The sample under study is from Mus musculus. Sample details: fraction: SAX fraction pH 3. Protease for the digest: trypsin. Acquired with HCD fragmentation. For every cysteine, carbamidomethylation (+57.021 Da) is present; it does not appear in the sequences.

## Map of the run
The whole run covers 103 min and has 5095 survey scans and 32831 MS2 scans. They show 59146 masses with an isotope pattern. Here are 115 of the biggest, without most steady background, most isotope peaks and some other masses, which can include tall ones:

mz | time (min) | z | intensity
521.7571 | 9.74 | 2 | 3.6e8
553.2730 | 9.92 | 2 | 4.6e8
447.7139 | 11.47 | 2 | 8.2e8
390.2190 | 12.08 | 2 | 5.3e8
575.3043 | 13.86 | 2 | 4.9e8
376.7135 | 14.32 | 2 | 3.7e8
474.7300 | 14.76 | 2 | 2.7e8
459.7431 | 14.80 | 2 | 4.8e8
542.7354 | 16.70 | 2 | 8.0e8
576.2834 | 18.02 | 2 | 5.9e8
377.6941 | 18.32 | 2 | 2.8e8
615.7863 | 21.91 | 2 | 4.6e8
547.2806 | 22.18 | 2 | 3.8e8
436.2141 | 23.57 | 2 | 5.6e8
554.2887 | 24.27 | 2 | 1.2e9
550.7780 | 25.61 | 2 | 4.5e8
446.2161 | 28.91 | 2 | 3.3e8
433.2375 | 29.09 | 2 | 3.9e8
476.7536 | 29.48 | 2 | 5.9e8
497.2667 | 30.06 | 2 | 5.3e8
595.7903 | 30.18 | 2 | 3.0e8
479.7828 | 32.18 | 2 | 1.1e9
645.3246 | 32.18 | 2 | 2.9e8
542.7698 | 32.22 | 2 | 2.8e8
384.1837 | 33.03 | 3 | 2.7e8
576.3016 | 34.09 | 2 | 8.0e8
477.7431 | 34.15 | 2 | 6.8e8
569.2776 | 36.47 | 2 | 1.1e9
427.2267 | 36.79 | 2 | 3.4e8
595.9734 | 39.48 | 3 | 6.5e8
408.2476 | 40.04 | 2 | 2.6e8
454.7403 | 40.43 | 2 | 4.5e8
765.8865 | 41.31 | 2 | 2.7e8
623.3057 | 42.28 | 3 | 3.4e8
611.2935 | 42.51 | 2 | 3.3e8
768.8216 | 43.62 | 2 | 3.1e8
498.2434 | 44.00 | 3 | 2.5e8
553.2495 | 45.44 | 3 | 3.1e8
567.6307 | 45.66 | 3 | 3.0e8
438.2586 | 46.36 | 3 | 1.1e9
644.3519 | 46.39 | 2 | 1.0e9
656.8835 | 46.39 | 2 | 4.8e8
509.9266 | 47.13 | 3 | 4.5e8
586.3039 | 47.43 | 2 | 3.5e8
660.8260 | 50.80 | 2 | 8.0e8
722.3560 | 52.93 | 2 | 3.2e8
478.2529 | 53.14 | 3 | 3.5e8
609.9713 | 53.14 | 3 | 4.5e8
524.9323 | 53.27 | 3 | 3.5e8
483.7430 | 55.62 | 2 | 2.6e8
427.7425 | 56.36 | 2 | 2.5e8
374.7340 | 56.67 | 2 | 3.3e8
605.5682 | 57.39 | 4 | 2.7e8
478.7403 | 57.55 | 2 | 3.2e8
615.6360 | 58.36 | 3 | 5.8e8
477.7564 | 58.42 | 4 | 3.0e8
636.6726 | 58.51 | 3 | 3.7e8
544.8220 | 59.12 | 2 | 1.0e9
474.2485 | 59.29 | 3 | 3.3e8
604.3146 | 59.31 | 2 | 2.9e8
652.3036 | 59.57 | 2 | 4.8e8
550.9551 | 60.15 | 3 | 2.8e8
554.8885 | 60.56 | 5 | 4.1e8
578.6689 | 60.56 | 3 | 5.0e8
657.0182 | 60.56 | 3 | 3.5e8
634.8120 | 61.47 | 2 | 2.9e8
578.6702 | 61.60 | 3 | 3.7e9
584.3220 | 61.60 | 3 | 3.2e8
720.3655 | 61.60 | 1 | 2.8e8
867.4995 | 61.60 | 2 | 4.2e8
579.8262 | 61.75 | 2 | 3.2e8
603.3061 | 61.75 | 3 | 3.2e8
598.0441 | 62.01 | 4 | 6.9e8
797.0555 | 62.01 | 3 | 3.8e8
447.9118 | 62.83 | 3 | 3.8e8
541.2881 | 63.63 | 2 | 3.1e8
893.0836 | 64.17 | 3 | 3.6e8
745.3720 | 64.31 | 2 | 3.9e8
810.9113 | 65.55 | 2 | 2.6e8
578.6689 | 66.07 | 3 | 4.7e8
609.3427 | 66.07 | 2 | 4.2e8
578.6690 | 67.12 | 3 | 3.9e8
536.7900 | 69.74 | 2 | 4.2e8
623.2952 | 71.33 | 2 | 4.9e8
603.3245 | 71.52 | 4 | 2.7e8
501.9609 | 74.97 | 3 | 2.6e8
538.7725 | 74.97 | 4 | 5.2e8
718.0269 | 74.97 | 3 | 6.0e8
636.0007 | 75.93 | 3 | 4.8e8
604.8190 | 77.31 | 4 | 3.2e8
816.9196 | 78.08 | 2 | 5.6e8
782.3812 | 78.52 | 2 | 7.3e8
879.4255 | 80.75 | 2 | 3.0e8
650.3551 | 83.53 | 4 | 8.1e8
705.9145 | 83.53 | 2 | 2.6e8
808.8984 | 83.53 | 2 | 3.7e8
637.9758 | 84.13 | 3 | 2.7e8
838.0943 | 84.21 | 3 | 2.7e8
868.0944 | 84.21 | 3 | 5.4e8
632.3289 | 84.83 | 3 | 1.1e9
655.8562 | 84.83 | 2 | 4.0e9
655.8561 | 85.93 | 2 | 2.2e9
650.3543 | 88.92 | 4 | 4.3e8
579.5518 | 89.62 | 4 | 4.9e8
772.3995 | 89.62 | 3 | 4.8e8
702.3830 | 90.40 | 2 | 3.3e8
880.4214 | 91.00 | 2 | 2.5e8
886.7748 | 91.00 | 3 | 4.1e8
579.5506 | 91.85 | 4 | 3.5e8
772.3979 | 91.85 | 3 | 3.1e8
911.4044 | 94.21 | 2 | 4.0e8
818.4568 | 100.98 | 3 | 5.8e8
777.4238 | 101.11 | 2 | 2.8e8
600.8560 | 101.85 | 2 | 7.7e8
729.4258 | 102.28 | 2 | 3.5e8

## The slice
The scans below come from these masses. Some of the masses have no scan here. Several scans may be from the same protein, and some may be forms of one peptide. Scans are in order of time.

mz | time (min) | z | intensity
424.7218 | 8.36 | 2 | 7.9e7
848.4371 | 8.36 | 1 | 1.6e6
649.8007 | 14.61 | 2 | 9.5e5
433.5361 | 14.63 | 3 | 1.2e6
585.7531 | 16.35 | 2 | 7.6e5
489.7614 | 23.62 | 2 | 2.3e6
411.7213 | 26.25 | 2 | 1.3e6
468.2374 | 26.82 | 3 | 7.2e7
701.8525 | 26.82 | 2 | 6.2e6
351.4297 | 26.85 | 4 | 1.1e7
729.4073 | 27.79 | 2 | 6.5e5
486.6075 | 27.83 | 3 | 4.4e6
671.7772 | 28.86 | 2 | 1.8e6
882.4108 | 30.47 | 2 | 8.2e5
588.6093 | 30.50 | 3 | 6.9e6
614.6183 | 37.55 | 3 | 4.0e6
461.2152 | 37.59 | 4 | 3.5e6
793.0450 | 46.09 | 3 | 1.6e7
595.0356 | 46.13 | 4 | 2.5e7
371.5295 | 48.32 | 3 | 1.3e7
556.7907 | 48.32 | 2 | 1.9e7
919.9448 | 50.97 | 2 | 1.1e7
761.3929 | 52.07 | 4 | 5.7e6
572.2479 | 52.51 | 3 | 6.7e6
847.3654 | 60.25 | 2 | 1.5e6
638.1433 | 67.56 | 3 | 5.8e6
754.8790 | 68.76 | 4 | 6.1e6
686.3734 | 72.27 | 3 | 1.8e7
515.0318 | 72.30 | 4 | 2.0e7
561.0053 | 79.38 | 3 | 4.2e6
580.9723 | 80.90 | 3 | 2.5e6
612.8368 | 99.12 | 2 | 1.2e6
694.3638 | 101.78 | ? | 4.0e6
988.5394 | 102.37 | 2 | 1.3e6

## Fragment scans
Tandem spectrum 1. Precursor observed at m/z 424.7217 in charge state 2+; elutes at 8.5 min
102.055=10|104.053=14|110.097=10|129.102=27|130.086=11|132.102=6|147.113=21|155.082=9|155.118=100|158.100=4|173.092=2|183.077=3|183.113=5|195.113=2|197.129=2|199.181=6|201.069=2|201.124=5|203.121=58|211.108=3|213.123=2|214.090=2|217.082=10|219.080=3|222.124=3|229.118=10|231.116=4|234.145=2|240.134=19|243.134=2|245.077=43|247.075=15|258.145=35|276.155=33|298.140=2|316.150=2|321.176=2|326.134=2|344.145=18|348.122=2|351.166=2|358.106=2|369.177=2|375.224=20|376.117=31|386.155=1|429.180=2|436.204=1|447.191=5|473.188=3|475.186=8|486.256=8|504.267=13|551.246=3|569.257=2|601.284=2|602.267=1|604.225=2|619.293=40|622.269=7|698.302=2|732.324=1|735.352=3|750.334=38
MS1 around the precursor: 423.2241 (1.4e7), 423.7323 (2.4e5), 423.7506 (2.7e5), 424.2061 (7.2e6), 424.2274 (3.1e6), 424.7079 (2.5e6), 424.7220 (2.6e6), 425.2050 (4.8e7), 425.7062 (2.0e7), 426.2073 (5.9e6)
Peptide: ILGEDSSK, 0.90
Fragment assignments:
102.06 → immonium E
129.10 → y1-H2O
130.09 → y1-NH3
147.11 → y1
199.18 → a2
234.15 → y2
321.18 → y3
436.20 → y4
622.27 → y6
735.35 → y7
Likely co-fragmented peptide: VMDEVEK [z=2] - b2 231.12, y2 276.16, y3 375.22, b4 475.19, y4 504.27, y5 619.29, y6 750.33

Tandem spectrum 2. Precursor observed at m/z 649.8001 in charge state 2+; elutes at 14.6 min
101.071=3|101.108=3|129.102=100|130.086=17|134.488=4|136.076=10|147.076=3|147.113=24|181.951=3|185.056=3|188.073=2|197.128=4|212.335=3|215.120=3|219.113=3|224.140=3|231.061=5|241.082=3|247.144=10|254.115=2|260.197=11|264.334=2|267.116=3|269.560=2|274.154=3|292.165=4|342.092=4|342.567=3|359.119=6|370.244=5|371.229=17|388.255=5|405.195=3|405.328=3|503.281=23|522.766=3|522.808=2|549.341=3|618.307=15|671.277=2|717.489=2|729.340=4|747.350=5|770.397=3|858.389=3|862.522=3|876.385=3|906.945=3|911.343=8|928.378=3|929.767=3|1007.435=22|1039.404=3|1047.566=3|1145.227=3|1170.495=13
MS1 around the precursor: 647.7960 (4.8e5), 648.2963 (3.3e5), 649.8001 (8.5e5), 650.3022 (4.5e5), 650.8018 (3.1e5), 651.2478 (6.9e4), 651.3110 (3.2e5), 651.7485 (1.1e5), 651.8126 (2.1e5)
Peptide: KYMEEN(+0.98)DQLK, 0.99
Fragment assignments:
101.07 → immonium Q
101.11 → a1
129.10 → y1-H2O
130.09 → y1-NH3
136.08 → immonium Y
147.11 → y1
231.06 → internal N(+0.98)D
260.20 → y2
274.15 → b2-H2O
292.17 → b2
359.12 → internal N(+0.98)DQ
370.24 → y3-H2O
371.23 → y3-NH3
388.26 → y3
405.20 → b3-H2O
503.28 → y4
618.31 → y5
729.34 → y6-H2O
747.35 → y6
858.39 → y7-H2O
876.39 → y7
911.34 → b7
1007.44 → y8
1039.40 → b8
1170.50 → y9

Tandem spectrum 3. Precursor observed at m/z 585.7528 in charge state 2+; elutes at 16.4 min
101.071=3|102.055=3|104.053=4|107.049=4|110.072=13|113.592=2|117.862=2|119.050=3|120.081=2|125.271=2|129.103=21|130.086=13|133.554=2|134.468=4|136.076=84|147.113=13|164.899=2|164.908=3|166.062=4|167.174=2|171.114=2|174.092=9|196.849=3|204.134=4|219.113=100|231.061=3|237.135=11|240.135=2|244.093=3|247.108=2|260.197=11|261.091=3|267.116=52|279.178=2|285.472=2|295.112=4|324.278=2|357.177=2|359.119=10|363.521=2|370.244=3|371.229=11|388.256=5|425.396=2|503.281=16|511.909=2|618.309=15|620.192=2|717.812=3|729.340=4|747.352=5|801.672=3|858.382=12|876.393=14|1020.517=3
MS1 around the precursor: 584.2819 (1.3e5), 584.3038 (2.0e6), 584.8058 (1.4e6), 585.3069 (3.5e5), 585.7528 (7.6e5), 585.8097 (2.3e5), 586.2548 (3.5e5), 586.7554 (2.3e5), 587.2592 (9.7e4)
Against scan 2, the neutral mass is about 128.09 Da lighter. Recurring here: that scan's y1, y2, y3, y4, y5, y6 and y7.
Peptide: YMEEN(+0.98)DQLK, 0.99
Fragment assignments:
101.07 → immonium Q
102.06 → immonium E
104.05 → immonium M
129.10 → y1-H2O
130.09 → y1-NH3
136.08 → immonium Y
147.11 → y1
231.06 → internal N(+0.98)D
244.09 → internal DQ
260.20 → y2
261.09 → internal ME
267.12 → a2
295.11 → b2
357.18 → internal DQL
359.12 → internal N(+0.98)DQ
370.24 → y3-H2O
371.23 → y3-NH3
388.26 → y3
503.28 → y4
618.31 → y5
729.34 → y6-H2O
747.35 → y6
858.38 → y7-H2O
876.39 → y7

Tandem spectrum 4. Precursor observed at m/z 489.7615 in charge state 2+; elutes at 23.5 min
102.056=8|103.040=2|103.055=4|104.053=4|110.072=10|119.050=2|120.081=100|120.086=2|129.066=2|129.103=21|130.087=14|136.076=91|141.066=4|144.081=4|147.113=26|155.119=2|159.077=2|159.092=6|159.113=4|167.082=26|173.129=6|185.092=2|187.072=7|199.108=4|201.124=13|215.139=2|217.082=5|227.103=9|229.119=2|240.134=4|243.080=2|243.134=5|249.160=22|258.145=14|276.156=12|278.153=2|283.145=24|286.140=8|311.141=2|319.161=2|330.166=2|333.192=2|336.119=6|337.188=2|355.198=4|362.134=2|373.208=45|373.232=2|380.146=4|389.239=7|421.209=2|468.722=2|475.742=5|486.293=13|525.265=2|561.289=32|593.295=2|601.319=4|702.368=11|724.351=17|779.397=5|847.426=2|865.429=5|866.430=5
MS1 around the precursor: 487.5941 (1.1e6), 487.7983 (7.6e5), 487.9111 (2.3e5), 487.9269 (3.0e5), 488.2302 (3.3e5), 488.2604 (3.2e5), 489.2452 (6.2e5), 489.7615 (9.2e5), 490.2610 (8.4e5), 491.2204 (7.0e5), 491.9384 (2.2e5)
Peptide: IYTDLPEK, 0.99
Fragment assignments:
102.06 → immonium E
129.10 → y1-H2O
130.09 → y1-NH3
136.08 → immonium Y
147.11 → y1
249.16 → a2
258.15 → y2-H2O
276.16 → y2
330.17 → internal TDL
355.20 → y3-H2O
362.13 → internal YTD-H2O
373.21 → y3
380.15 → internal YTD
486.29 → y4
601.32 → y5
702.37 → y6
847.43 → y7-H2O
865.43 → y7

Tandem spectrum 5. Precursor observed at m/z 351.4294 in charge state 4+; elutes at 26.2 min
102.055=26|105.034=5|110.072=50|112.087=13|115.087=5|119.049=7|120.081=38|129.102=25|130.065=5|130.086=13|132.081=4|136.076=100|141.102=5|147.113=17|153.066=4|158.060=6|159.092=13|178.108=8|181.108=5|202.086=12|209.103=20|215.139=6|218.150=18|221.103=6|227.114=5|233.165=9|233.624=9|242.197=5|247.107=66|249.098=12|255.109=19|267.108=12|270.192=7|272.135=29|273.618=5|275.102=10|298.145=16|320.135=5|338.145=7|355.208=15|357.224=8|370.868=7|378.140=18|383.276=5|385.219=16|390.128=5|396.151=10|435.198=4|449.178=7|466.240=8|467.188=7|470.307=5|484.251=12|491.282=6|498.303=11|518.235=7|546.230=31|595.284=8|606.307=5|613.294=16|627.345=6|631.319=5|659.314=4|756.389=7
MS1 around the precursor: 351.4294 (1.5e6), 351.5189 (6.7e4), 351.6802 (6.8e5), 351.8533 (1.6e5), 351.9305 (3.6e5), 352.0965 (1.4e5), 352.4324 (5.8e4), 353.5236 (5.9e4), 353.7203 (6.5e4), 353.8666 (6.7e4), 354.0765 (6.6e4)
Peptide: EYDRLLEEHAK, 0.99
Fragment assignments:
102.06 → a1
110.07 → immonium H
112.09 → immonium R-NH3
129.10 → y1-H2O
130.09 → y1-NH3
136.08 → immonium Y
147.11 → y1
178.11 → y3(2+)
181.11 → internal HA-CO
209.10 → internal HA
218.15 → y2
233.62 → y4-H2O(2+)
242.20 → internal RL-CO
249.10 → internal EH-H2O
267.11 → internal EH
270.19 → internal RL
272.14 → internal DR
273.62 → b4-H2O(2+)
275.10 → b2-H2O
298.15 → y5-H2O(2+)
320.14 → internal EHA-H2O
338.15 → internal EHA
355.21 → y3
370.87 → y9(3+)
378.14 → internal EEH-H2O
383.28 → internal RLL
385.22 → internal DRL
390.13 → b3-H2O
396.15 → internal EEH
435.20 → internal YDR
466.24 → y4-H2O
467.19 → internal EEHA
484.25 → y4
498.30 → internal DRLL
546.23 → b4-H2O
595.28 → y5-H2O
613.29 → y5
659.31 → b5-H2O

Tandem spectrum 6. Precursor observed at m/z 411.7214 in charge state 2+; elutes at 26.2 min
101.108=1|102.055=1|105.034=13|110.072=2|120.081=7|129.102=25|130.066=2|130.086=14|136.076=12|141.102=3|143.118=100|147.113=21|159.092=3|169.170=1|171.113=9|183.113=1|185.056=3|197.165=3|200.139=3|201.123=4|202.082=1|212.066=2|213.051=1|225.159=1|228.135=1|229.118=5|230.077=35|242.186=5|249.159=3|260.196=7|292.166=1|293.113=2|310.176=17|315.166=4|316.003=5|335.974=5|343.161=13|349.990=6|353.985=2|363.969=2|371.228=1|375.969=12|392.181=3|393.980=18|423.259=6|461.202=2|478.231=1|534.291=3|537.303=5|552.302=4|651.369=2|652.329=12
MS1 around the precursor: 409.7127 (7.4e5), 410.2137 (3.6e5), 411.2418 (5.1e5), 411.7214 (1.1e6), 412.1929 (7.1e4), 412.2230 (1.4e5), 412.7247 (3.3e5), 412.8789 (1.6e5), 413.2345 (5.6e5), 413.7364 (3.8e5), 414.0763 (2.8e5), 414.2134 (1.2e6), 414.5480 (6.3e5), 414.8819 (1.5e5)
Peptide: GLDNLYK, 0.85; GLDNIYK, 0.10
Leucine and isoleucine cannot be told apart here.
Fragment assignments (first sequence):
101.11 → immonium K
129.10 → y1-H2O
130.09 → y1-NH3
136.08 → immonium Y
143.12 → a2
147.11 → y1
171.11 → b2
200.14 → internal NL-CO
201.12 → internal LD-CO
202.08 → internal DN-CO
228.14 → internal NL
229.12 → internal LD
230.08 → internal DN
292.17 → y2-H2O
310.18 → y2
343.16 → internal LDN
423.26 → y3
537.30 → y4
652.33 → y5

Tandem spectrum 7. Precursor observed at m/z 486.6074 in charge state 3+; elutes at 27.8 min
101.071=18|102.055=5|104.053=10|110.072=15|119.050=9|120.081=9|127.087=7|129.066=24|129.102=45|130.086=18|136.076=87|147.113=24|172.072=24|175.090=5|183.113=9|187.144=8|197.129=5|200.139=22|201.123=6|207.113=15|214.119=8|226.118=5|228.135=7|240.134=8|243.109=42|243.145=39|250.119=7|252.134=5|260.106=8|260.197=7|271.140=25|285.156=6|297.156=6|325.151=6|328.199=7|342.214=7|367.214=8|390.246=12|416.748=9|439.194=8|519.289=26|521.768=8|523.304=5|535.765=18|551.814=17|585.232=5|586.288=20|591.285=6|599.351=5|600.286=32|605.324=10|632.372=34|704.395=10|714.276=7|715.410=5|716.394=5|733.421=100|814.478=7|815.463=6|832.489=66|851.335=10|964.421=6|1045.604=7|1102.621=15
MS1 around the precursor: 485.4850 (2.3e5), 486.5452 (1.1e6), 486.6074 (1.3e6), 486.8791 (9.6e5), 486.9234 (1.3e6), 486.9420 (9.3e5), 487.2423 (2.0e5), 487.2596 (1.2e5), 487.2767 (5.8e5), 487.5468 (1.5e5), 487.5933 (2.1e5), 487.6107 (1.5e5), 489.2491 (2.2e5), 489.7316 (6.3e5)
Peptide: AGNLGGGVVTIERSK, 0.99
Fragment assignments:
101.07 → a2
102.06 → immonium E
129.07 → b2
129.10 → y1-H2O
130.09 → y1-NH3
147.11 → y1
172.07 → internal GN
183.11 → internal VT-H2O
200.14 → internal NL-CO
201.12 → internal VT
214.12 → internal GGV
228.14 → internal NL
243.11 → b3
271.14 → internal GGGV
285.16 → internal GNL
367.21 → y6(2+)
390.25 → y3
416.75 → y7(2+)
519.29 → y4
523.30 → y10(2+)
551.81 → y11(2+)
599.35 → y12-H2O(2+)
632.37 → y5
715.41 → y6-H2O
716.39 → y6-NH3
733.42 → y6
814.48 → y7-H2O
815.46 → y7-NH3
832.49 → y7
1045.60 → y10
1102.62 → y11
Likely co-fragmented peptide: YAMQLHEDCYK [z=3] - y4 585.23, y5 714.28, y6 851.34, y7 964.42

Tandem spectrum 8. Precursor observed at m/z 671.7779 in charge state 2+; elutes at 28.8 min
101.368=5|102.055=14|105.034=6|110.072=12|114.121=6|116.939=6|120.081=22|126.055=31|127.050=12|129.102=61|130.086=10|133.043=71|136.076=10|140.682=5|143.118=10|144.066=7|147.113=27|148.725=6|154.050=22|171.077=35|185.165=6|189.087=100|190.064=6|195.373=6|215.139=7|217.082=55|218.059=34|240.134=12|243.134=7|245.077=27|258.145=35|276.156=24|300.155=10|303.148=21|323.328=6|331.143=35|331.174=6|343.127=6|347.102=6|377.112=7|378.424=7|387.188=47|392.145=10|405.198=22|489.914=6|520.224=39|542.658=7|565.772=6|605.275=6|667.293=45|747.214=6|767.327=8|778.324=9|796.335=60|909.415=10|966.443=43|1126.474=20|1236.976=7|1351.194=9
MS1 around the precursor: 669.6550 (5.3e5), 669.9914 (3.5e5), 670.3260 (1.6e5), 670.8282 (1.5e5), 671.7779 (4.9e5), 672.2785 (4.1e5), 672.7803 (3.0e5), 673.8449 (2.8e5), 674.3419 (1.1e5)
Peptide: SECGIEFDEEK, 0.99
Fragment assignments:
102.06 → immonium E
120.08 → immonium F
129.10 → y1-H2O
130.09 → y1-NH3
133.04 → immonium C(cam)
147.11 → y1
189.09 → a2
190.06 → internal CG-CO
215.14 → internal IE-CO
217.08 → b2
218.06 → internal CG
243.13 → internal IE
245.08 → internal DE
258.15 → y2-H2O
276.16 → y2
300.16 → internal GIE
331.14 → internal CGI
347.10 → internal ECG
377.11 → b3
387.19 → y3-H2O
392.15 → internal EFD
405.20 → y3
520.22 → y4
667.29 → y5
778.32 → y6-H2O
796.34 → y6
909.42 → y7
966.44 → y8
1126.47 → y9

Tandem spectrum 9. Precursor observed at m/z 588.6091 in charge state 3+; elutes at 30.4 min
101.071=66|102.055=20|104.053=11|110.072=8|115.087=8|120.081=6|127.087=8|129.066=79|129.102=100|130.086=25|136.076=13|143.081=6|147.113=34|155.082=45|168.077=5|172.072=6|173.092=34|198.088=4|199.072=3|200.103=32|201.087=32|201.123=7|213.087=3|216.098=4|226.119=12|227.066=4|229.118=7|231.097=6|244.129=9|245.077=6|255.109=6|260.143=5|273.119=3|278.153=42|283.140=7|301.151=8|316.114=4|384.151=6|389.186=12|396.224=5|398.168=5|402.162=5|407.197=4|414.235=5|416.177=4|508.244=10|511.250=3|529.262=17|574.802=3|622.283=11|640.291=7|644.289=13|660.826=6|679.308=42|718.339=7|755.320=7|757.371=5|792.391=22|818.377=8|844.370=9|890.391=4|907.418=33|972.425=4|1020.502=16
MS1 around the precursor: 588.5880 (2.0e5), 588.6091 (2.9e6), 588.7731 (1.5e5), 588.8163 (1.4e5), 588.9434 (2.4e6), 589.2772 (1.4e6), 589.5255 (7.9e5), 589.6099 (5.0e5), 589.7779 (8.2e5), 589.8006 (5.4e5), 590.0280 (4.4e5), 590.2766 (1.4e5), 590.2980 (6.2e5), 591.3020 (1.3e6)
Peptide: GAAEDGDKLDIGNTEMK, 0.99
Fragment assignments:
101.07 → a2
102.06 → immonium E
104.05 → immonium M
115.09 → internal AA-CO
129.07 → b2
129.10 → y1-H2O
130.09 → y1-NH3
143.08 → internal AA
147.11 → y1
172.07 → internal GN
173.09 → internal AE-CO
198.09 → internal NT-H2O
200.10 → b3
201.09 → internal AE
201.12 → internal LD-CO
213.09 → internal TE-H2O
216.10 → internal NT
227.07 → internal ED-H2O
229.12 → internal LD
231.10 → internal TE
244.13 → internal DK
245.08 → internal ED
255.11 → internal GNT-H2O
260.14 → y2-H2O
273.12 → internal GNT
278.15 → y2
301.15 → internal GDK
316.11 → internal AED
389.19 → y3-H2O
402.16 → internal GNTE
407.20 → y3
414.24 → internal GDKL
416.18 → internal DGDK
508.24 → y4
574.80 → y10(2+)
622.28 → y5
660.83 → y12(2+)
679.31 → y6
718.34 → y13(2+)
792.39 → y7
818.38 → y15(2+)
890.39 → y8-NH3
907.42 → y8
972.43 → b10
1020.50 → y9

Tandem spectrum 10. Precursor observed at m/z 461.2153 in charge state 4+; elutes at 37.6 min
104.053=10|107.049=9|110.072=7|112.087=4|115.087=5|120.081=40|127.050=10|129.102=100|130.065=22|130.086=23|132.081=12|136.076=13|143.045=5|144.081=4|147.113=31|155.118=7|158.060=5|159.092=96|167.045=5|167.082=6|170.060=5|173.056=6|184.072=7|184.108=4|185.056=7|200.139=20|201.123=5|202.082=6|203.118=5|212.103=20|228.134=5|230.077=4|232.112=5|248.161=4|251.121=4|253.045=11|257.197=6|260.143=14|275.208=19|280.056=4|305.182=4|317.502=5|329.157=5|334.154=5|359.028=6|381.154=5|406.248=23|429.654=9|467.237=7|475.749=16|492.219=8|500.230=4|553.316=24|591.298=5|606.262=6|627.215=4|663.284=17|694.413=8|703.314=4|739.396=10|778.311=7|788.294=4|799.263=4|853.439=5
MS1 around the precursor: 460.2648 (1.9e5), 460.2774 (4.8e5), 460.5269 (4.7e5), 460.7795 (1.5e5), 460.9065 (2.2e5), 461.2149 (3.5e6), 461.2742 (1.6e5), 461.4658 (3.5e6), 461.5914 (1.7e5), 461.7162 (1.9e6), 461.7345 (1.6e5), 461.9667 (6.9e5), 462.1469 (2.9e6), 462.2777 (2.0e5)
Peptide: NDGNYRGDPNWFMKK, 0.99
Fragment assignments:
104.05 → immonium M
112.09 → immonium R-NH3
120.08 → immonium F
129.10 → y1-H2O
130.09 → y1-NH3
136.08 → immonium Y
147.11 → y1
159.09 → immonium W
173.06 → internal DG
184.11 → internal PN-CO
202.08 → a2
212.10 → internal PN
230.08 → b2
257.20 → y2-H2O
260.14 → internal MK
275.21 → y2
317.50 → y7(3+)
329.16 → internal RGD
334.15 → internal WF
406.25 → y3
467.24 → y7-NH3(2+)
475.75 → y7(2+)
492.22 → internal YRGD
553.32 → y4
739.40 → y5
853.44 → y6

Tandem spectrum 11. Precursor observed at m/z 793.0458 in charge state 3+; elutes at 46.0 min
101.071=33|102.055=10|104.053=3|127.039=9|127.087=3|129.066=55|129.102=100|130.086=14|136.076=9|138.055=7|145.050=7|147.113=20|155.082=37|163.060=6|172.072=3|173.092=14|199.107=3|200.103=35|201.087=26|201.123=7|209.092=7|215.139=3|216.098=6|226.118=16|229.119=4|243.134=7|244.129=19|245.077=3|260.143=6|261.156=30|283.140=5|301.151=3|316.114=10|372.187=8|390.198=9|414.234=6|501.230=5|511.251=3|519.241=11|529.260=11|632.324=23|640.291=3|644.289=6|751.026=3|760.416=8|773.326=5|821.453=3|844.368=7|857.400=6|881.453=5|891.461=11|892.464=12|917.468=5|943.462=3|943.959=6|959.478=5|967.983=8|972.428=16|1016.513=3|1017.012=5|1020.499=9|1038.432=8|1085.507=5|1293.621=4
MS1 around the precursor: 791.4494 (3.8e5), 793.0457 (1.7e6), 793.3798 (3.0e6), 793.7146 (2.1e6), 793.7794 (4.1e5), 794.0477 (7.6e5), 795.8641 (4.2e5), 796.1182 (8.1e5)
Relative to scan 9, the neutral mass is about 613.31 Da heavier. Recurring here: that scan's b2, b3, b10 and y1. Moved by the same mass, divided by the ion's charge: scan 9's y2 to 891.46 (y7 here), y3 to 1020.50 (y8 here), y10(2+) to 881.45 (y15(2+) here).
Peptide: GAAEDGDKLDIGNTEMKLEENK, 0.99
Fragment assignments:
101.07 → a2
102.06 → immonium E
104.05 → immonium M
129.07 → b2
129.10 → y1-H2O
130.09 → y1-NH3
147.11 → y1
172.07 → internal GN
173.09 → internal AE-CO
200.10 → b3
201.09 → internal AE
201.12 → internal LD-CO
215.14 → internal LE-CO
216.10 → internal NT
229.12 → internal LD
243.13 → internal LE
244.13 → y2-NH3
245.08 → internal ED
260.14 → internal MK
261.16 → y2
301.15 → internal GDK
316.11 → internal AED
372.19 → y3-H2O
390.20 → y3
414.23 → internal GDKL
501.23 → y4-H2O
519.24 → y4
632.32 → y5
760.42 → y6
857.40 → b9
881.45 → y15(2+)
891.46 → y7
892.46 → y7 M+1
972.43 → b10
1020.50 → y8
1085.51 → b11

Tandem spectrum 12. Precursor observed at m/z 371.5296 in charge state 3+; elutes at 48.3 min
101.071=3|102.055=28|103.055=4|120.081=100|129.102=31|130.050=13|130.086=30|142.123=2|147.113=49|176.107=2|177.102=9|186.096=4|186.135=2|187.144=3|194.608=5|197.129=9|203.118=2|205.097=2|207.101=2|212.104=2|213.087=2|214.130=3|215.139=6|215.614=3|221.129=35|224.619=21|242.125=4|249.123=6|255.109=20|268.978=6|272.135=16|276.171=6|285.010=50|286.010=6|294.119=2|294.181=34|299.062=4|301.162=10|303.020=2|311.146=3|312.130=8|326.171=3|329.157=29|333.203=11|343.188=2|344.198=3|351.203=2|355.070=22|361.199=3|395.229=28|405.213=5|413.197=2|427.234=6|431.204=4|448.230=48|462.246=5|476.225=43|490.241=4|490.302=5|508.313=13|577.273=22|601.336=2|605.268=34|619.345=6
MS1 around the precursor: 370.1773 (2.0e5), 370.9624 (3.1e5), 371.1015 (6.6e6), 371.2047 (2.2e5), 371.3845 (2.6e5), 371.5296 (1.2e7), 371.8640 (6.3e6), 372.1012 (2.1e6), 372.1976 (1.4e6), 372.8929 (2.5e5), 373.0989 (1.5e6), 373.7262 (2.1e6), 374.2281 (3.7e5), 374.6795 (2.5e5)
Peptide: DRGFELTFK, 0.99
Fragment assignments:
102.06 → immonium E
120.08 → immonium F
129.10 → y1-H2O
130.09 → y1-NH3
147.11 → y1
177.10 → internal GF-CO
186.14 → internal RG-CO
187.14 → internal LT-CO
197.13 → internal LT-H2O
205.10 → internal GF
214.13 → internal RG
215.14 → internal LT
221.13 → internal TF-CO
249.12 → internal TF
255.11 → b2-NH3
272.14 → b2
276.17 → y2-H2O
294.18 → y2
301.16 → a3
311.15 → b3-H2O
312.13 → b3-NH3
329.16 → b3
361.20 → internal RGF
395.23 → y3
448.23 → a4
476.23 → b4
490.24 → internal RGFE
490.30 → y4-H2O
508.31 → y4
577.27 → a5
605.27 → b5
619.35 → y5-H2O

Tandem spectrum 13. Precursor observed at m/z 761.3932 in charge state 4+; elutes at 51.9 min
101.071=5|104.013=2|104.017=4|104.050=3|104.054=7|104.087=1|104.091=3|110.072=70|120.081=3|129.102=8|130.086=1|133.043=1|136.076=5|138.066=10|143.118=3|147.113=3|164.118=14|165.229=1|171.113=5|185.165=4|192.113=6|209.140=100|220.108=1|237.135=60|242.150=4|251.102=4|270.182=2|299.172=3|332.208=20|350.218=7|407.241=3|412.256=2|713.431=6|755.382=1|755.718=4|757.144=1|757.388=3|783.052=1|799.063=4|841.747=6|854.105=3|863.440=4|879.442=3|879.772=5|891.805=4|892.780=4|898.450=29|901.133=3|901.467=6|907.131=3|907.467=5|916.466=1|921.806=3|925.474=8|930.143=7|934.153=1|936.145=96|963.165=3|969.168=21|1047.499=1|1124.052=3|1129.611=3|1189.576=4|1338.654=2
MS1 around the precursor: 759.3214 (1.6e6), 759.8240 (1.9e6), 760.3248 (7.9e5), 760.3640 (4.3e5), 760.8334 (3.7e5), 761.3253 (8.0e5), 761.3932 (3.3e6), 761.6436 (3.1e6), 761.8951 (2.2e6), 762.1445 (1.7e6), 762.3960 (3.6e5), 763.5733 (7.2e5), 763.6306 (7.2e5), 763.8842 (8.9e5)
Peptide: HVIGLQMGSNRGASQAGMTGYGRPRQIIS, 0.90
Fragment assignments:
101.07 → immonium Q
104.05 → immonium M
110.07 → immonium H
136.08 → immonium Y
143.12 → internal IG-CO
171.11 → internal IG
209.14 → a2
237.14 → b2
242.15 → internal LQ
270.18 → internal VIG
299.17 → internal GLQ
332.21 → b3-H2O
350.22 → b3
407.24 → b4
412.26 → internal IGLQ
713.43 → y6
755.38 → y22(3+)
799.06 → y23(3+)
841.75 → y24(3+)
879.44 → y25(3+)
879.77 → y25(3+) M+1
916.47 → y18-H2O(2+)
925.47 → y18(2+)
936.15 → y27(3+)
969.17 → y28(3+)
1124.05 → y22-NH3(2+)
1129.61 → y10-NH3
1189.58 → y23-NH3(2+)
1338.65 → y26-NH3(2+)

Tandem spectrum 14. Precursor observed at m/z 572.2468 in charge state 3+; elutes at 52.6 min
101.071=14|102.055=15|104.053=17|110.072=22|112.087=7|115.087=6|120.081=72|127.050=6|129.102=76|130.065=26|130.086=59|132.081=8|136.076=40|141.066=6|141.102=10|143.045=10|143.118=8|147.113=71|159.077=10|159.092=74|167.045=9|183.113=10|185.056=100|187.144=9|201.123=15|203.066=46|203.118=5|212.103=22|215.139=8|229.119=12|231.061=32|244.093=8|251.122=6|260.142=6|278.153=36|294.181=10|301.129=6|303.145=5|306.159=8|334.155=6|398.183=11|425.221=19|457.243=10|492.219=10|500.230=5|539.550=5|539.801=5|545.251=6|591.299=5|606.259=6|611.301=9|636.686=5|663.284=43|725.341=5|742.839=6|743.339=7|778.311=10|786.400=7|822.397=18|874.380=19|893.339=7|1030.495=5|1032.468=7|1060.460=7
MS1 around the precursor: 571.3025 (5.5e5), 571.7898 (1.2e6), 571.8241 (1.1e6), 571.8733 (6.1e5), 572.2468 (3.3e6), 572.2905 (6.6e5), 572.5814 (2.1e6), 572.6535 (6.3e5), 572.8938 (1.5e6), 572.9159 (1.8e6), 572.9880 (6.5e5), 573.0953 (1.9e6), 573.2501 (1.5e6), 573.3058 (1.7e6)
Peptide: N(+0.98)DGNYRGDPNWFMK, 0.98
Fragment assignments:
104.05 → immonium M
112.09 → immonium R-NH3
120.08 → immonium F
129.10 → y1-H2O
130.09 → y1-NH3
136.08 → immonium Y
147.11 → y1
159.09 → immonium W
203.07 → a2
212.10 → internal PN
231.06 → b2
260.14 → y2-H2O
278.15 → y2
301.13 → internal NW
306.16 → internal WF-CO
334.16 → internal WF
398.18 → internal PNW
425.22 → y3
492.22 → internal YRGD
545.25 → internal PNWF
611.30 → y4
725.34 → y5
742.84 → y12(2+)
743.34 → y12(2+) M+1
778.31 → b7
822.40 → y6
893.34 → b8

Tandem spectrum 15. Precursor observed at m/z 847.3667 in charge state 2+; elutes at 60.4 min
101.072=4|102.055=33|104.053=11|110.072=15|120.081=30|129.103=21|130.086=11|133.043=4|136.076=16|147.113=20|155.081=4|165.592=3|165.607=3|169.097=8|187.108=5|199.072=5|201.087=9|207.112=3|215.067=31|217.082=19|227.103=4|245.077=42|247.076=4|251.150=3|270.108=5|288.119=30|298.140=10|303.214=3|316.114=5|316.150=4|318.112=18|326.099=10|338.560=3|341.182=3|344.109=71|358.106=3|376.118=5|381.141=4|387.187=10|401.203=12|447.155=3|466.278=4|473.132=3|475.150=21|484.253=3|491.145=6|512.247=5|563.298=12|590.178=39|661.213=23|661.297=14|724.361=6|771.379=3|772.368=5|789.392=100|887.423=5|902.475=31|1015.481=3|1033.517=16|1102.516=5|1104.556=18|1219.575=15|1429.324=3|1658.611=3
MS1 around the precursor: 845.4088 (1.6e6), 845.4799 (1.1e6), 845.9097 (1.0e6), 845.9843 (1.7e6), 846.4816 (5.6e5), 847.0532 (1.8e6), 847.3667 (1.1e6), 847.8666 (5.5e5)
Peptide: (+42.01)-GDEMDAMIPEREMK, 0.99
Fragment assignments:
102.06 → immonium E
104.05 → immonium M
129.10 → y1-H2O
130.09 → y1-NH3
147.11 → y1
215.07 → b2
217.08 → internal DE-CO
227.10 → internal PE
245.08 → internal DE
247.08 → internal MD
316.11 → a3
318.11 → internal MDA
326.10 → b3-H2O
344.11 → b3
358.11 → internal DEM-H2O
376.12 → internal DEM
447.16 → a4
475.15 → b4
491.15 → internal DEMD
512.25 → internal PERE
563.30 → y4
590.18 → b5
661.21 → b6
771.38 → y6-H2O
772.37 → y6-NH3
789.39 → y6
902.48 → y7
1033.52 → y8
1104.56 → y9
1219.58 → y10

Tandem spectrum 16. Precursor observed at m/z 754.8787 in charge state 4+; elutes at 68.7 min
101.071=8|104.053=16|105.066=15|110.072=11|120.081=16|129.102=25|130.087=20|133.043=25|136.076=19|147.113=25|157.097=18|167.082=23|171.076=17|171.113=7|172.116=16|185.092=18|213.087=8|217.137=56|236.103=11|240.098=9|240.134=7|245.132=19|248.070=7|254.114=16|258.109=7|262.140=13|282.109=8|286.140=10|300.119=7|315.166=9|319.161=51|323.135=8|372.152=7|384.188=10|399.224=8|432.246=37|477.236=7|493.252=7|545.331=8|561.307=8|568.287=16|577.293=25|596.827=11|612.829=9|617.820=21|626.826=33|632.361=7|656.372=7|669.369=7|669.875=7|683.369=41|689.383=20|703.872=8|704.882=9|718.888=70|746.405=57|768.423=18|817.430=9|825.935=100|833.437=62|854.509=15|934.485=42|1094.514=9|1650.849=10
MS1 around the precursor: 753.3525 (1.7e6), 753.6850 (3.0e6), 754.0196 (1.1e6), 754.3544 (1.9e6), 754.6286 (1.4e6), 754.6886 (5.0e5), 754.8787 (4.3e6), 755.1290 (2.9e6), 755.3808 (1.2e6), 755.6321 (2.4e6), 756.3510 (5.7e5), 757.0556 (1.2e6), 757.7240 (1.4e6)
Peptide: MLTEQGHRLSVLAVDPSSCTSGGSLLGDK selected as M+1, 0.99
Fragment assignments:
101.07 → immonium Q
104.05 → immonium M
110.07 → immonium H
129.10 → y1-H2O
130.09 → y1-NH3
133.04 → immonium C(cam)
147.11 → y1
157.10 → internal PS-CO
167.08 → internal PS-H2O
171.11 → internal AV
185.09 → internal PS
213.09 → internal DP
217.14 → a2
240.10 → internal EQ-H2O
245.13 → b2
248.07 → internal SC
258.11 → internal EQ
262.14 → y2
282.11 → internal DPS-H2O
286.14 → internal AVD
300.12 → internal DPS
315.17 → internal GGSL
319.16 → y3
399.22 → internal LAVD
432.25 → y4
477.24 → b8(2+)
545.33 → y5
568.29 → b10-H2O(2+)
577.29 → b10(2+)
617.82 → b11-H2O(2+)
626.83 → b11(2+)
632.36 → y6
683.37 → b12(2+)
689.38 → y7
718.89 → b13(2+)
746.41 → y8
768.42 → b14(2+)
817.43 → b15-NH3(2+)
825.94 → b15(2+)
833.44 → y9
934.49 → y10
1094.51 → y11

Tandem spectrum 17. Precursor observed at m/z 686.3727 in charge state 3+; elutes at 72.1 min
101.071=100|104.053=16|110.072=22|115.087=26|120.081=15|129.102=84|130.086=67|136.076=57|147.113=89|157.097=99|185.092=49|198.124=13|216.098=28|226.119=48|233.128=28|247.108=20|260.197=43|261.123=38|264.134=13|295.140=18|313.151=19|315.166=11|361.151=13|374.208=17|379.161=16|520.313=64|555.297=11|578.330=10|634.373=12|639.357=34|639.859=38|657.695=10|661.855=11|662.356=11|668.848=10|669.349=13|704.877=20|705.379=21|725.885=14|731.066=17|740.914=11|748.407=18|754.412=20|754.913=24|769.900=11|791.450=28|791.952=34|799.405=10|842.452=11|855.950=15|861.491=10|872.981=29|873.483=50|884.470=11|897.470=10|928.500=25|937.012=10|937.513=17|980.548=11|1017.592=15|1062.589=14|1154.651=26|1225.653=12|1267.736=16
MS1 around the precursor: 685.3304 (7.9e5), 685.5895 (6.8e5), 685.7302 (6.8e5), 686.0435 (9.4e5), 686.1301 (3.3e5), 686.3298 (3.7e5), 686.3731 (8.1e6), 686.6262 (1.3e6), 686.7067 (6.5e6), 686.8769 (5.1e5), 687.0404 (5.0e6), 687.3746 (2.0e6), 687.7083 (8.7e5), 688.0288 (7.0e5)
Peptide: SPQYSQVIHRLPMPYLK, 0.99
Fragment assignments:
101.07 → immonium Q
104.05 → immonium M
110.07 → immonium H
129.10 → y1-H2O
130.09 → y1-NH3
136.08 → immonium Y
147.11 → y1
157.10 → a2
185.09 → b2
198.12 → internal PQ-CO
216.10 → internal SQ
226.12 → internal PQ
233.13 → internal PY-CO
260.20 → y2
261.12 → internal PY
295.14 → b3-H2O
313.15 → b3
315.17 → internal SQV
361.15 → internal QYS-H2O
374.21 → internal PYL
379.16 → internal QYS
520.31 → y4
634.37 → y10(2+)
748.41 → y6
791.45 → y13(2+)
791.95 → y13(2+) M+1
861.49 → y7
872.98 → y14(2+)
873.48 → y14(2+) M+1
928.50 → y15-NH3(2+)
937.01 → y15(2+)
937.51 → y15(2+) M+1
1017.59 → y8
1154.65 → y9
1267.74 → y10

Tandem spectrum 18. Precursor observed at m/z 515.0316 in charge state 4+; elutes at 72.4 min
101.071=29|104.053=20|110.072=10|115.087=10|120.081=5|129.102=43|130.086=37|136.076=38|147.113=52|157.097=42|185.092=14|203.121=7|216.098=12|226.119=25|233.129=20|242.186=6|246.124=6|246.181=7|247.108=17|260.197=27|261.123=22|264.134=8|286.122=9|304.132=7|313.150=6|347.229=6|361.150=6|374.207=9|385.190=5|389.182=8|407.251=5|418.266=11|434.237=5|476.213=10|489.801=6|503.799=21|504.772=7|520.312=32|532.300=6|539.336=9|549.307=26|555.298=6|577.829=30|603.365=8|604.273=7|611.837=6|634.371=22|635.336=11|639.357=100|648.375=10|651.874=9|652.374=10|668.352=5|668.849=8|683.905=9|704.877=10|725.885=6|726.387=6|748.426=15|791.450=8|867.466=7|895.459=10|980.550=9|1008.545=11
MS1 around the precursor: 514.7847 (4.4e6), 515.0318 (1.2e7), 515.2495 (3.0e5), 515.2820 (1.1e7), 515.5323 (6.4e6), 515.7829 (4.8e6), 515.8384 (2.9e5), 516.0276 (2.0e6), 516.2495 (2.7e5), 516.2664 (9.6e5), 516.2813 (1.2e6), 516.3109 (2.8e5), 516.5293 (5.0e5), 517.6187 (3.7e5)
Same neutral mass as scan 17, in a different charge state and at about the same time. The peaks in common include scan 17's b2, b3, y1, y2, y4, y10(2+) and y13(2+).
Peptide: SPQYSQVIHRLPMPYLK, 0.99
Fragment assignments:
101.07 → immonium Q
104.05 → immonium M
110.07 → immonium H
129.10 → y1-H2O
130.09 → y1-NH3
136.08 → immonium Y
147.11 → y1
157.10 → a2
185.09 → b2
242.19 → y2-H2O
260.20 → y2
313.15 → b3
374.21 → internal PYL
389.18 → internal PQY
407.25 → internal IHR
476.21 → b4
520.31 → y4
577.83 → y9(2+)
604.27 → internal PQYSQ
634.37 → y10(2+)
683.91 → y11(2+)
791.45 → y13(2+)

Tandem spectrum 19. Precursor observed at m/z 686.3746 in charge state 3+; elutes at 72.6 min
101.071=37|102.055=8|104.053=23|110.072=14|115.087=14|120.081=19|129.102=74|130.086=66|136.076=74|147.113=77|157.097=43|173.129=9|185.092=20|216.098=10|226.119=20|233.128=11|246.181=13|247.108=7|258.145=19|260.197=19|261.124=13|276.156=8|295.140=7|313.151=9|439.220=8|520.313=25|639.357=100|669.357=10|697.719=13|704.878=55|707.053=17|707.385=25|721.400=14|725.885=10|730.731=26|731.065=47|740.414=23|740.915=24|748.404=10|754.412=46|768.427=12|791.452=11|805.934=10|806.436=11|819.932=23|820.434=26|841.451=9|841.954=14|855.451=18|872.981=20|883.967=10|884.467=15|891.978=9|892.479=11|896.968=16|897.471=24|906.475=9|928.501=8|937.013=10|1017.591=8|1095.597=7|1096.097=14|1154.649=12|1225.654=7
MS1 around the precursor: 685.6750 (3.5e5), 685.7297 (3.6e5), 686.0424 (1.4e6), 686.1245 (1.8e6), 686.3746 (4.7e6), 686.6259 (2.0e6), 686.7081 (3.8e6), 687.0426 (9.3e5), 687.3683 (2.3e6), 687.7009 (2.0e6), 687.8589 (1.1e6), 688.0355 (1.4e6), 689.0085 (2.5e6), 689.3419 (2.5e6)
The same neutral mass as scan 18, in a different charge state and at about the same time. The peaks in common include scan 18's b2, b3, y1, y2, y4 and y13(2+).
Peptide: SPQYSQVIHRLPMPYLK, 0.99
Fragment assignments:
101.07 → immonium Q
104.05 → immonium M
110.07 → immonium H
129.10 → y1-H2O
130.09 → y1-NH3
136.08 → immonium Y
147.11 → y1
157.10 → a2
185.09 → b2
260.20 → y2
295.14 → b3-H2O
313.15 → b3
520.31 → y4
748.40 → y6
791.45 → y13(2+)
872.98 → y14(2+)
928.50 → y15-NH3(2+)
937.01 → y15(2+)
1017.59 → y8
1154.65 → y9

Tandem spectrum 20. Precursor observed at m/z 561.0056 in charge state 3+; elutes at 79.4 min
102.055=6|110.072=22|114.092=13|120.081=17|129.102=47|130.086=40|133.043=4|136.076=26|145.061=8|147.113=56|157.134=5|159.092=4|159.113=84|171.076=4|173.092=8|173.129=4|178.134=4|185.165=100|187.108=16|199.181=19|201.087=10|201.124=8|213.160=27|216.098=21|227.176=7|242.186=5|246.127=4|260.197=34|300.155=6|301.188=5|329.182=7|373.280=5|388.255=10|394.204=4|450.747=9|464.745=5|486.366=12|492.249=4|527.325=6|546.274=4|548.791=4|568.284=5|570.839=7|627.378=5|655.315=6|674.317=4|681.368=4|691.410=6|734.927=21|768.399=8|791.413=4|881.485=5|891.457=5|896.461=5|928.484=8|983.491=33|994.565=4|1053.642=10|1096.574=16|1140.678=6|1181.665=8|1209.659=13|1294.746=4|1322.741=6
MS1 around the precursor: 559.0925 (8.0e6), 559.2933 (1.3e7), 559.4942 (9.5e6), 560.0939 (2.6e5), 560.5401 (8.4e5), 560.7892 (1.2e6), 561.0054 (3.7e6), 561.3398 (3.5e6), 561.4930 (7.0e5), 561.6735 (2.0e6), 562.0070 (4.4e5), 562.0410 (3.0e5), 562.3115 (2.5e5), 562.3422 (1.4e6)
Peptide: VLSGALSPGRAADLLLK, 0.99
Fragment assignments:
129.10 → y1-H2O
130.09 → y1-NH3
147.11 → y1
185.17 → a2
213.16 → b2
216.10 → internal SGA
242.19 → y2-H2O
260.20 → y2
300.16 → internal ADL
329.18 → internal LSGA
373.28 → y3
486.37 → y4
527.33 → y10(2+)
568.28 → internal PGRAAD
570.84 → y11(2+)
627.38 → y12(2+)
691.41 → y14(2+)
734.93 → y15(2+)
1053.64 → y10
1140.68 → y11

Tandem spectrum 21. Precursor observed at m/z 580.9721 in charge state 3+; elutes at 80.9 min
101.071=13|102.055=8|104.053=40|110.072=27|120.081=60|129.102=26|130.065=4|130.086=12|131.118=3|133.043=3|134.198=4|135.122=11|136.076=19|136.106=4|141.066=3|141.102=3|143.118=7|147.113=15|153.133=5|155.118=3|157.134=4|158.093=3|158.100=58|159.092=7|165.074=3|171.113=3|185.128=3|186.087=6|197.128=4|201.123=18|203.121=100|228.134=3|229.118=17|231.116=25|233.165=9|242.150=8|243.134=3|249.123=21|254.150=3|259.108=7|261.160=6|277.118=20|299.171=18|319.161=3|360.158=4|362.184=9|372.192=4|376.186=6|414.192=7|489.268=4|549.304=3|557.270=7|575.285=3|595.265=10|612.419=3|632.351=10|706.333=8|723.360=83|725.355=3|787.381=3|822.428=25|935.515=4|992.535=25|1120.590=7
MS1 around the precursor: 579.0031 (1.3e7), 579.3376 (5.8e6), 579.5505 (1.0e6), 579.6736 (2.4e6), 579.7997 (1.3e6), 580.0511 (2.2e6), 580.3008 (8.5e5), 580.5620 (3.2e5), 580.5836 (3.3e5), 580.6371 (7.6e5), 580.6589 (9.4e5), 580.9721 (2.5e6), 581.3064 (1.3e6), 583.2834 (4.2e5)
Peptide: MVEFLQGIVPCRYK selected as M+1, 0.99
Fragment assignments:
101.07 → immonium Q
102.06 → immonium E
104.05 → immonium M
120.08 → immonium F
129.10 → y1-H2O
130.09 → y1-NH3
133.04 → immonium C(cam)
136.08 → immonium Y
143.12 → internal GI-CO
147.11 → y1
158.09 → internal QG-CO
171.11 → internal GI
186.09 → internal QG
197.13 → internal VP
201.12 → internal VE-CO
203.12 → a2
229.12 → internal VE
231.12 → b2
233.17 → internal FL-CO
242.15 → internal LQ
249.12 → internal EF-CO
259.11 → internal EF-H2O
261.16 → internal FL
277.12 → internal EF
299.17 → internal LQG
360.16 → b3
362.18 → y5(2+)
376.19 → internal VEF
414.19 → internal PCR
489.27 → internal VEFL
706.33 → y5-NH3
723.36 → y5
787.38 → b7-H2O
822.43 → y6
935.52 → y7
992.54 → y8
1120.59 → y9

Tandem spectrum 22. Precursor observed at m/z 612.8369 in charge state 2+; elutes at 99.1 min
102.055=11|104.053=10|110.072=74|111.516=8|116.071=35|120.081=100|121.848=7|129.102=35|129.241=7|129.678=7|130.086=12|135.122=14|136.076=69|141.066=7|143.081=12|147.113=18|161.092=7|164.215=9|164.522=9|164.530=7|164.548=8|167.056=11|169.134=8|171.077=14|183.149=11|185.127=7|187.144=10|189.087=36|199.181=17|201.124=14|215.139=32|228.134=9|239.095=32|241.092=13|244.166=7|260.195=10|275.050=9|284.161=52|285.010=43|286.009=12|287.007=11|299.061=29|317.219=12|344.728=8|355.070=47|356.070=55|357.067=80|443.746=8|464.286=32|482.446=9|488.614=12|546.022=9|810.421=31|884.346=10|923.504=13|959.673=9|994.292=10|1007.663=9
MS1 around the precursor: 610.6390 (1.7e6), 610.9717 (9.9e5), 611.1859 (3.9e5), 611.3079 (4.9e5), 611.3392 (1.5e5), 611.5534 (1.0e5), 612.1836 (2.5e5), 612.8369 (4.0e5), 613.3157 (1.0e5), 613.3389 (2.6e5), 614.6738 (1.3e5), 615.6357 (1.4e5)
Peptide: STLLNTMFGLK, 0.99
Fragment assignments:
104.05 → immonium M
120.08 → immonium F
129.10 → y1-H2O
130.09 → y1-NH3
147.11 → y1
161.09 → a2
171.08 → b2-H2O
189.09 → b2
260.20 → y2
284.16 → b3-H2O
317.22 → y3
464.29 → y4
810.42 → y7
923.50 → y8

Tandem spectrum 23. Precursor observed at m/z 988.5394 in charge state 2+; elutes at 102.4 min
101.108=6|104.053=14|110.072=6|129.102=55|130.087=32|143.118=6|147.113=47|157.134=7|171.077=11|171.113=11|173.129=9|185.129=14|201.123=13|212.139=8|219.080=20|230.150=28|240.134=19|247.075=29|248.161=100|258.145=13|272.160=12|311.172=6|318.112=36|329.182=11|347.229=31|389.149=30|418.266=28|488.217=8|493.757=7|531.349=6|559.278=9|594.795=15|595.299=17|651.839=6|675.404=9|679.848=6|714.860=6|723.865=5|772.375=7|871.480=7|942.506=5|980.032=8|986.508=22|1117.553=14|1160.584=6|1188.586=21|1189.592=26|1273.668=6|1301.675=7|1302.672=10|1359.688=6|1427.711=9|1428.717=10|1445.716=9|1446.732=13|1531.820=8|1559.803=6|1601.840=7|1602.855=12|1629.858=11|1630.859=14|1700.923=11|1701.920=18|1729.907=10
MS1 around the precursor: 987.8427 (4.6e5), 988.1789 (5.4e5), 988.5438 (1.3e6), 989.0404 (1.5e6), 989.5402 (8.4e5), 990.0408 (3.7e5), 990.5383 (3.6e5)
Peptide: DMAAVQRTLMALGSLAVTK, 0.99
Fragment assignments:
101.11 → immonium K
104.05 → immonium M
129.10 → y1-H2O
130.09 → y1-NH3
143.12 → internal AV-CO
147.11 → y1
157.13 → internal AL-CO
171.11 → internal AV
173.13 → internal SL-CO
185.13 → internal AL
201.12 → internal SL
219.08 → a2
230.15 → y2-H2O
240.13 → internal LGS-H2O
247.08 → b2
248.16 → y2
258.15 → internal LGS
272.16 → internal SLA
318.11 → b3
329.18 → internal ALGS
347.23 → y3
389.15 → b4
418.27 → y4
488.22 → b5
493.76 → b9(2+)
531.35 → y5
559.28 → b10(2+)
594.80 → b11(2+)
595.30 → b11(2+) M+1
675.40 → y7
679.85 → b13(2+)
772.38 → b7
980.03 → p-NH3(2+)
986.51 → b9
1117.55 → b10
1160.58 → a11
1188.59 → b11
1189.59 → b11 M+1
1273.67 → a12
1301.68 → b12
1302.67 → b12 M+1
1427.71 → b14-H2O
1428.72 → b14-H2O M+1
1445.72 → b14
1446.73 → b14 M+1
1601.84 → a16
1602.86 → a16 M+1
1629.86 → b16
1630.86 → b16 M+1

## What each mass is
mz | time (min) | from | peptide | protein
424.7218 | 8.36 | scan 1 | ILGEDSSK | Serpinb6
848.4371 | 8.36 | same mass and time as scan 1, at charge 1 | ILGEDSSK | Serpinb6
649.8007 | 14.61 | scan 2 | KYMEEN(+0.98)DQLK | Bcap31
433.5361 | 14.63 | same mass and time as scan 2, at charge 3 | KYMEEN(+0.98)DQLK | Bcap31
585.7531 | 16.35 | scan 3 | YMEEN(+0.98)DQLK | Bcap31
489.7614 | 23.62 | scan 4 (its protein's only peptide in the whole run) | IYTDLPEK | Gimap7 (rests on one peptide)
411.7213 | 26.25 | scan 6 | GLDNLYK | Exoc1 (or a close relative)
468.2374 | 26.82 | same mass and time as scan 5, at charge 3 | EYDRLLEEHAK | Bcap31
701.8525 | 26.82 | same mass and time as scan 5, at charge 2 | EYDRLLEEHAK | Bcap31
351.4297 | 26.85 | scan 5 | EYDRLLEEHAK | Bcap31
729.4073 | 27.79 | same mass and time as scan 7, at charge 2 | AGNLGGGVVTIERSK | Rpl22
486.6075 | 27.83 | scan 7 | AGNLGGGVVTIERSK | Rpl22
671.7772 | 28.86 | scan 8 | SECGIEFDEEK | Ddost
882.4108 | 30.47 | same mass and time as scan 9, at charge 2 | GAAEDGDKLDIGNTEMK | Bcap31
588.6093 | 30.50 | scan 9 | GAAEDGDKLDIGNTEMK | Bcap31
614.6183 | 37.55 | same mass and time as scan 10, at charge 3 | NDGNYRGDPNWFMKK | Tagln
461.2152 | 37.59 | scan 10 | NDGNYRGDPNWFMKK | Tagln
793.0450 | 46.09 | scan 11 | GAAEDGDKLDIGNTEMKLEENK | Bcap31
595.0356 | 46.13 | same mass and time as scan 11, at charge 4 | GAAEDGDKLDIGNTEMKLEENK | Bcap31
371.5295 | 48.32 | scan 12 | DRGFELTFK | Ddost
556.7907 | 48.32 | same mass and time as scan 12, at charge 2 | DRGFELTFK | Ddost
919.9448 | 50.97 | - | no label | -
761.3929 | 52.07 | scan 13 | HVIGLQMGSNRGASQAGMTGYGRPRQIIS | Tagln
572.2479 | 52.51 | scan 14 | N(+0.98)DGNYRGDPNWFMK | Tagln
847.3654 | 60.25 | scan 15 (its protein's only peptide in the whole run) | (+42.01)-GDEMDAMIPEREMK | Nup214 (rests on one peptide)
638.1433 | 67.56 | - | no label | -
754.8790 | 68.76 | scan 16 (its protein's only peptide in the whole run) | MLTEQGHRLSVLAVDPSSCTSGGSLLGDK selected as M+1 | Mmaa (rests on one peptide)
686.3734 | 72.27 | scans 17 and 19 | SPQYSQVIHRLPMPYLK | Selenbp1 (or a close relative)
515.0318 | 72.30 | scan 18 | SPQYSQVIHRLPMPYLK | Selenbp1 (or a close relative)
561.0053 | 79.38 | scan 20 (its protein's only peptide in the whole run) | VLSGALSPGRAADLLLK | Mmaa (rests on one peptide)
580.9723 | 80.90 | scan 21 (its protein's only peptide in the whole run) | MVEFLQGIVPCRYK selected as M+1 | Nmd3 (rests on one peptide)
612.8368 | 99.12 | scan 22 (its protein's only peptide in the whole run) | STLLNTMFGLK | Urgcp (rests on one peptide)
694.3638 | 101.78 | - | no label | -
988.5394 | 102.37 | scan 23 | DMAAVQRTLMALGSLAVTK | Tagln

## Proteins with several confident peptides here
- Scans 2, 3, 5, 9 and 11: 5 peptides of B-cell receptor-associated protein 31 (Bcap31, Q61335). These scans cover residues 149-158, 160-181 and 221-231 of its 245 residues.
- Scans 8 and 12: 2 peptides of Dolichyl-diphosphooligosaccharide--protein glycosyltransferase 48 kDa subunit (Ddost, O54734). These scans cover residues 54-62 and 128-138 of its 441 residues.
- Scans 10, 13, 14 and 23: 4 peptides of Transgelin (Tagln, P37804). These scans cover residues 122-155 and 173-201 of its 201 residues.
- Scans 16 and 20: 2 peptides of Methylmalonic aciduria type A homolog, mitochondrial (Mmaa, Q8C7H1). These scans cover residues 163-191 and 393-409 of its 415 residues.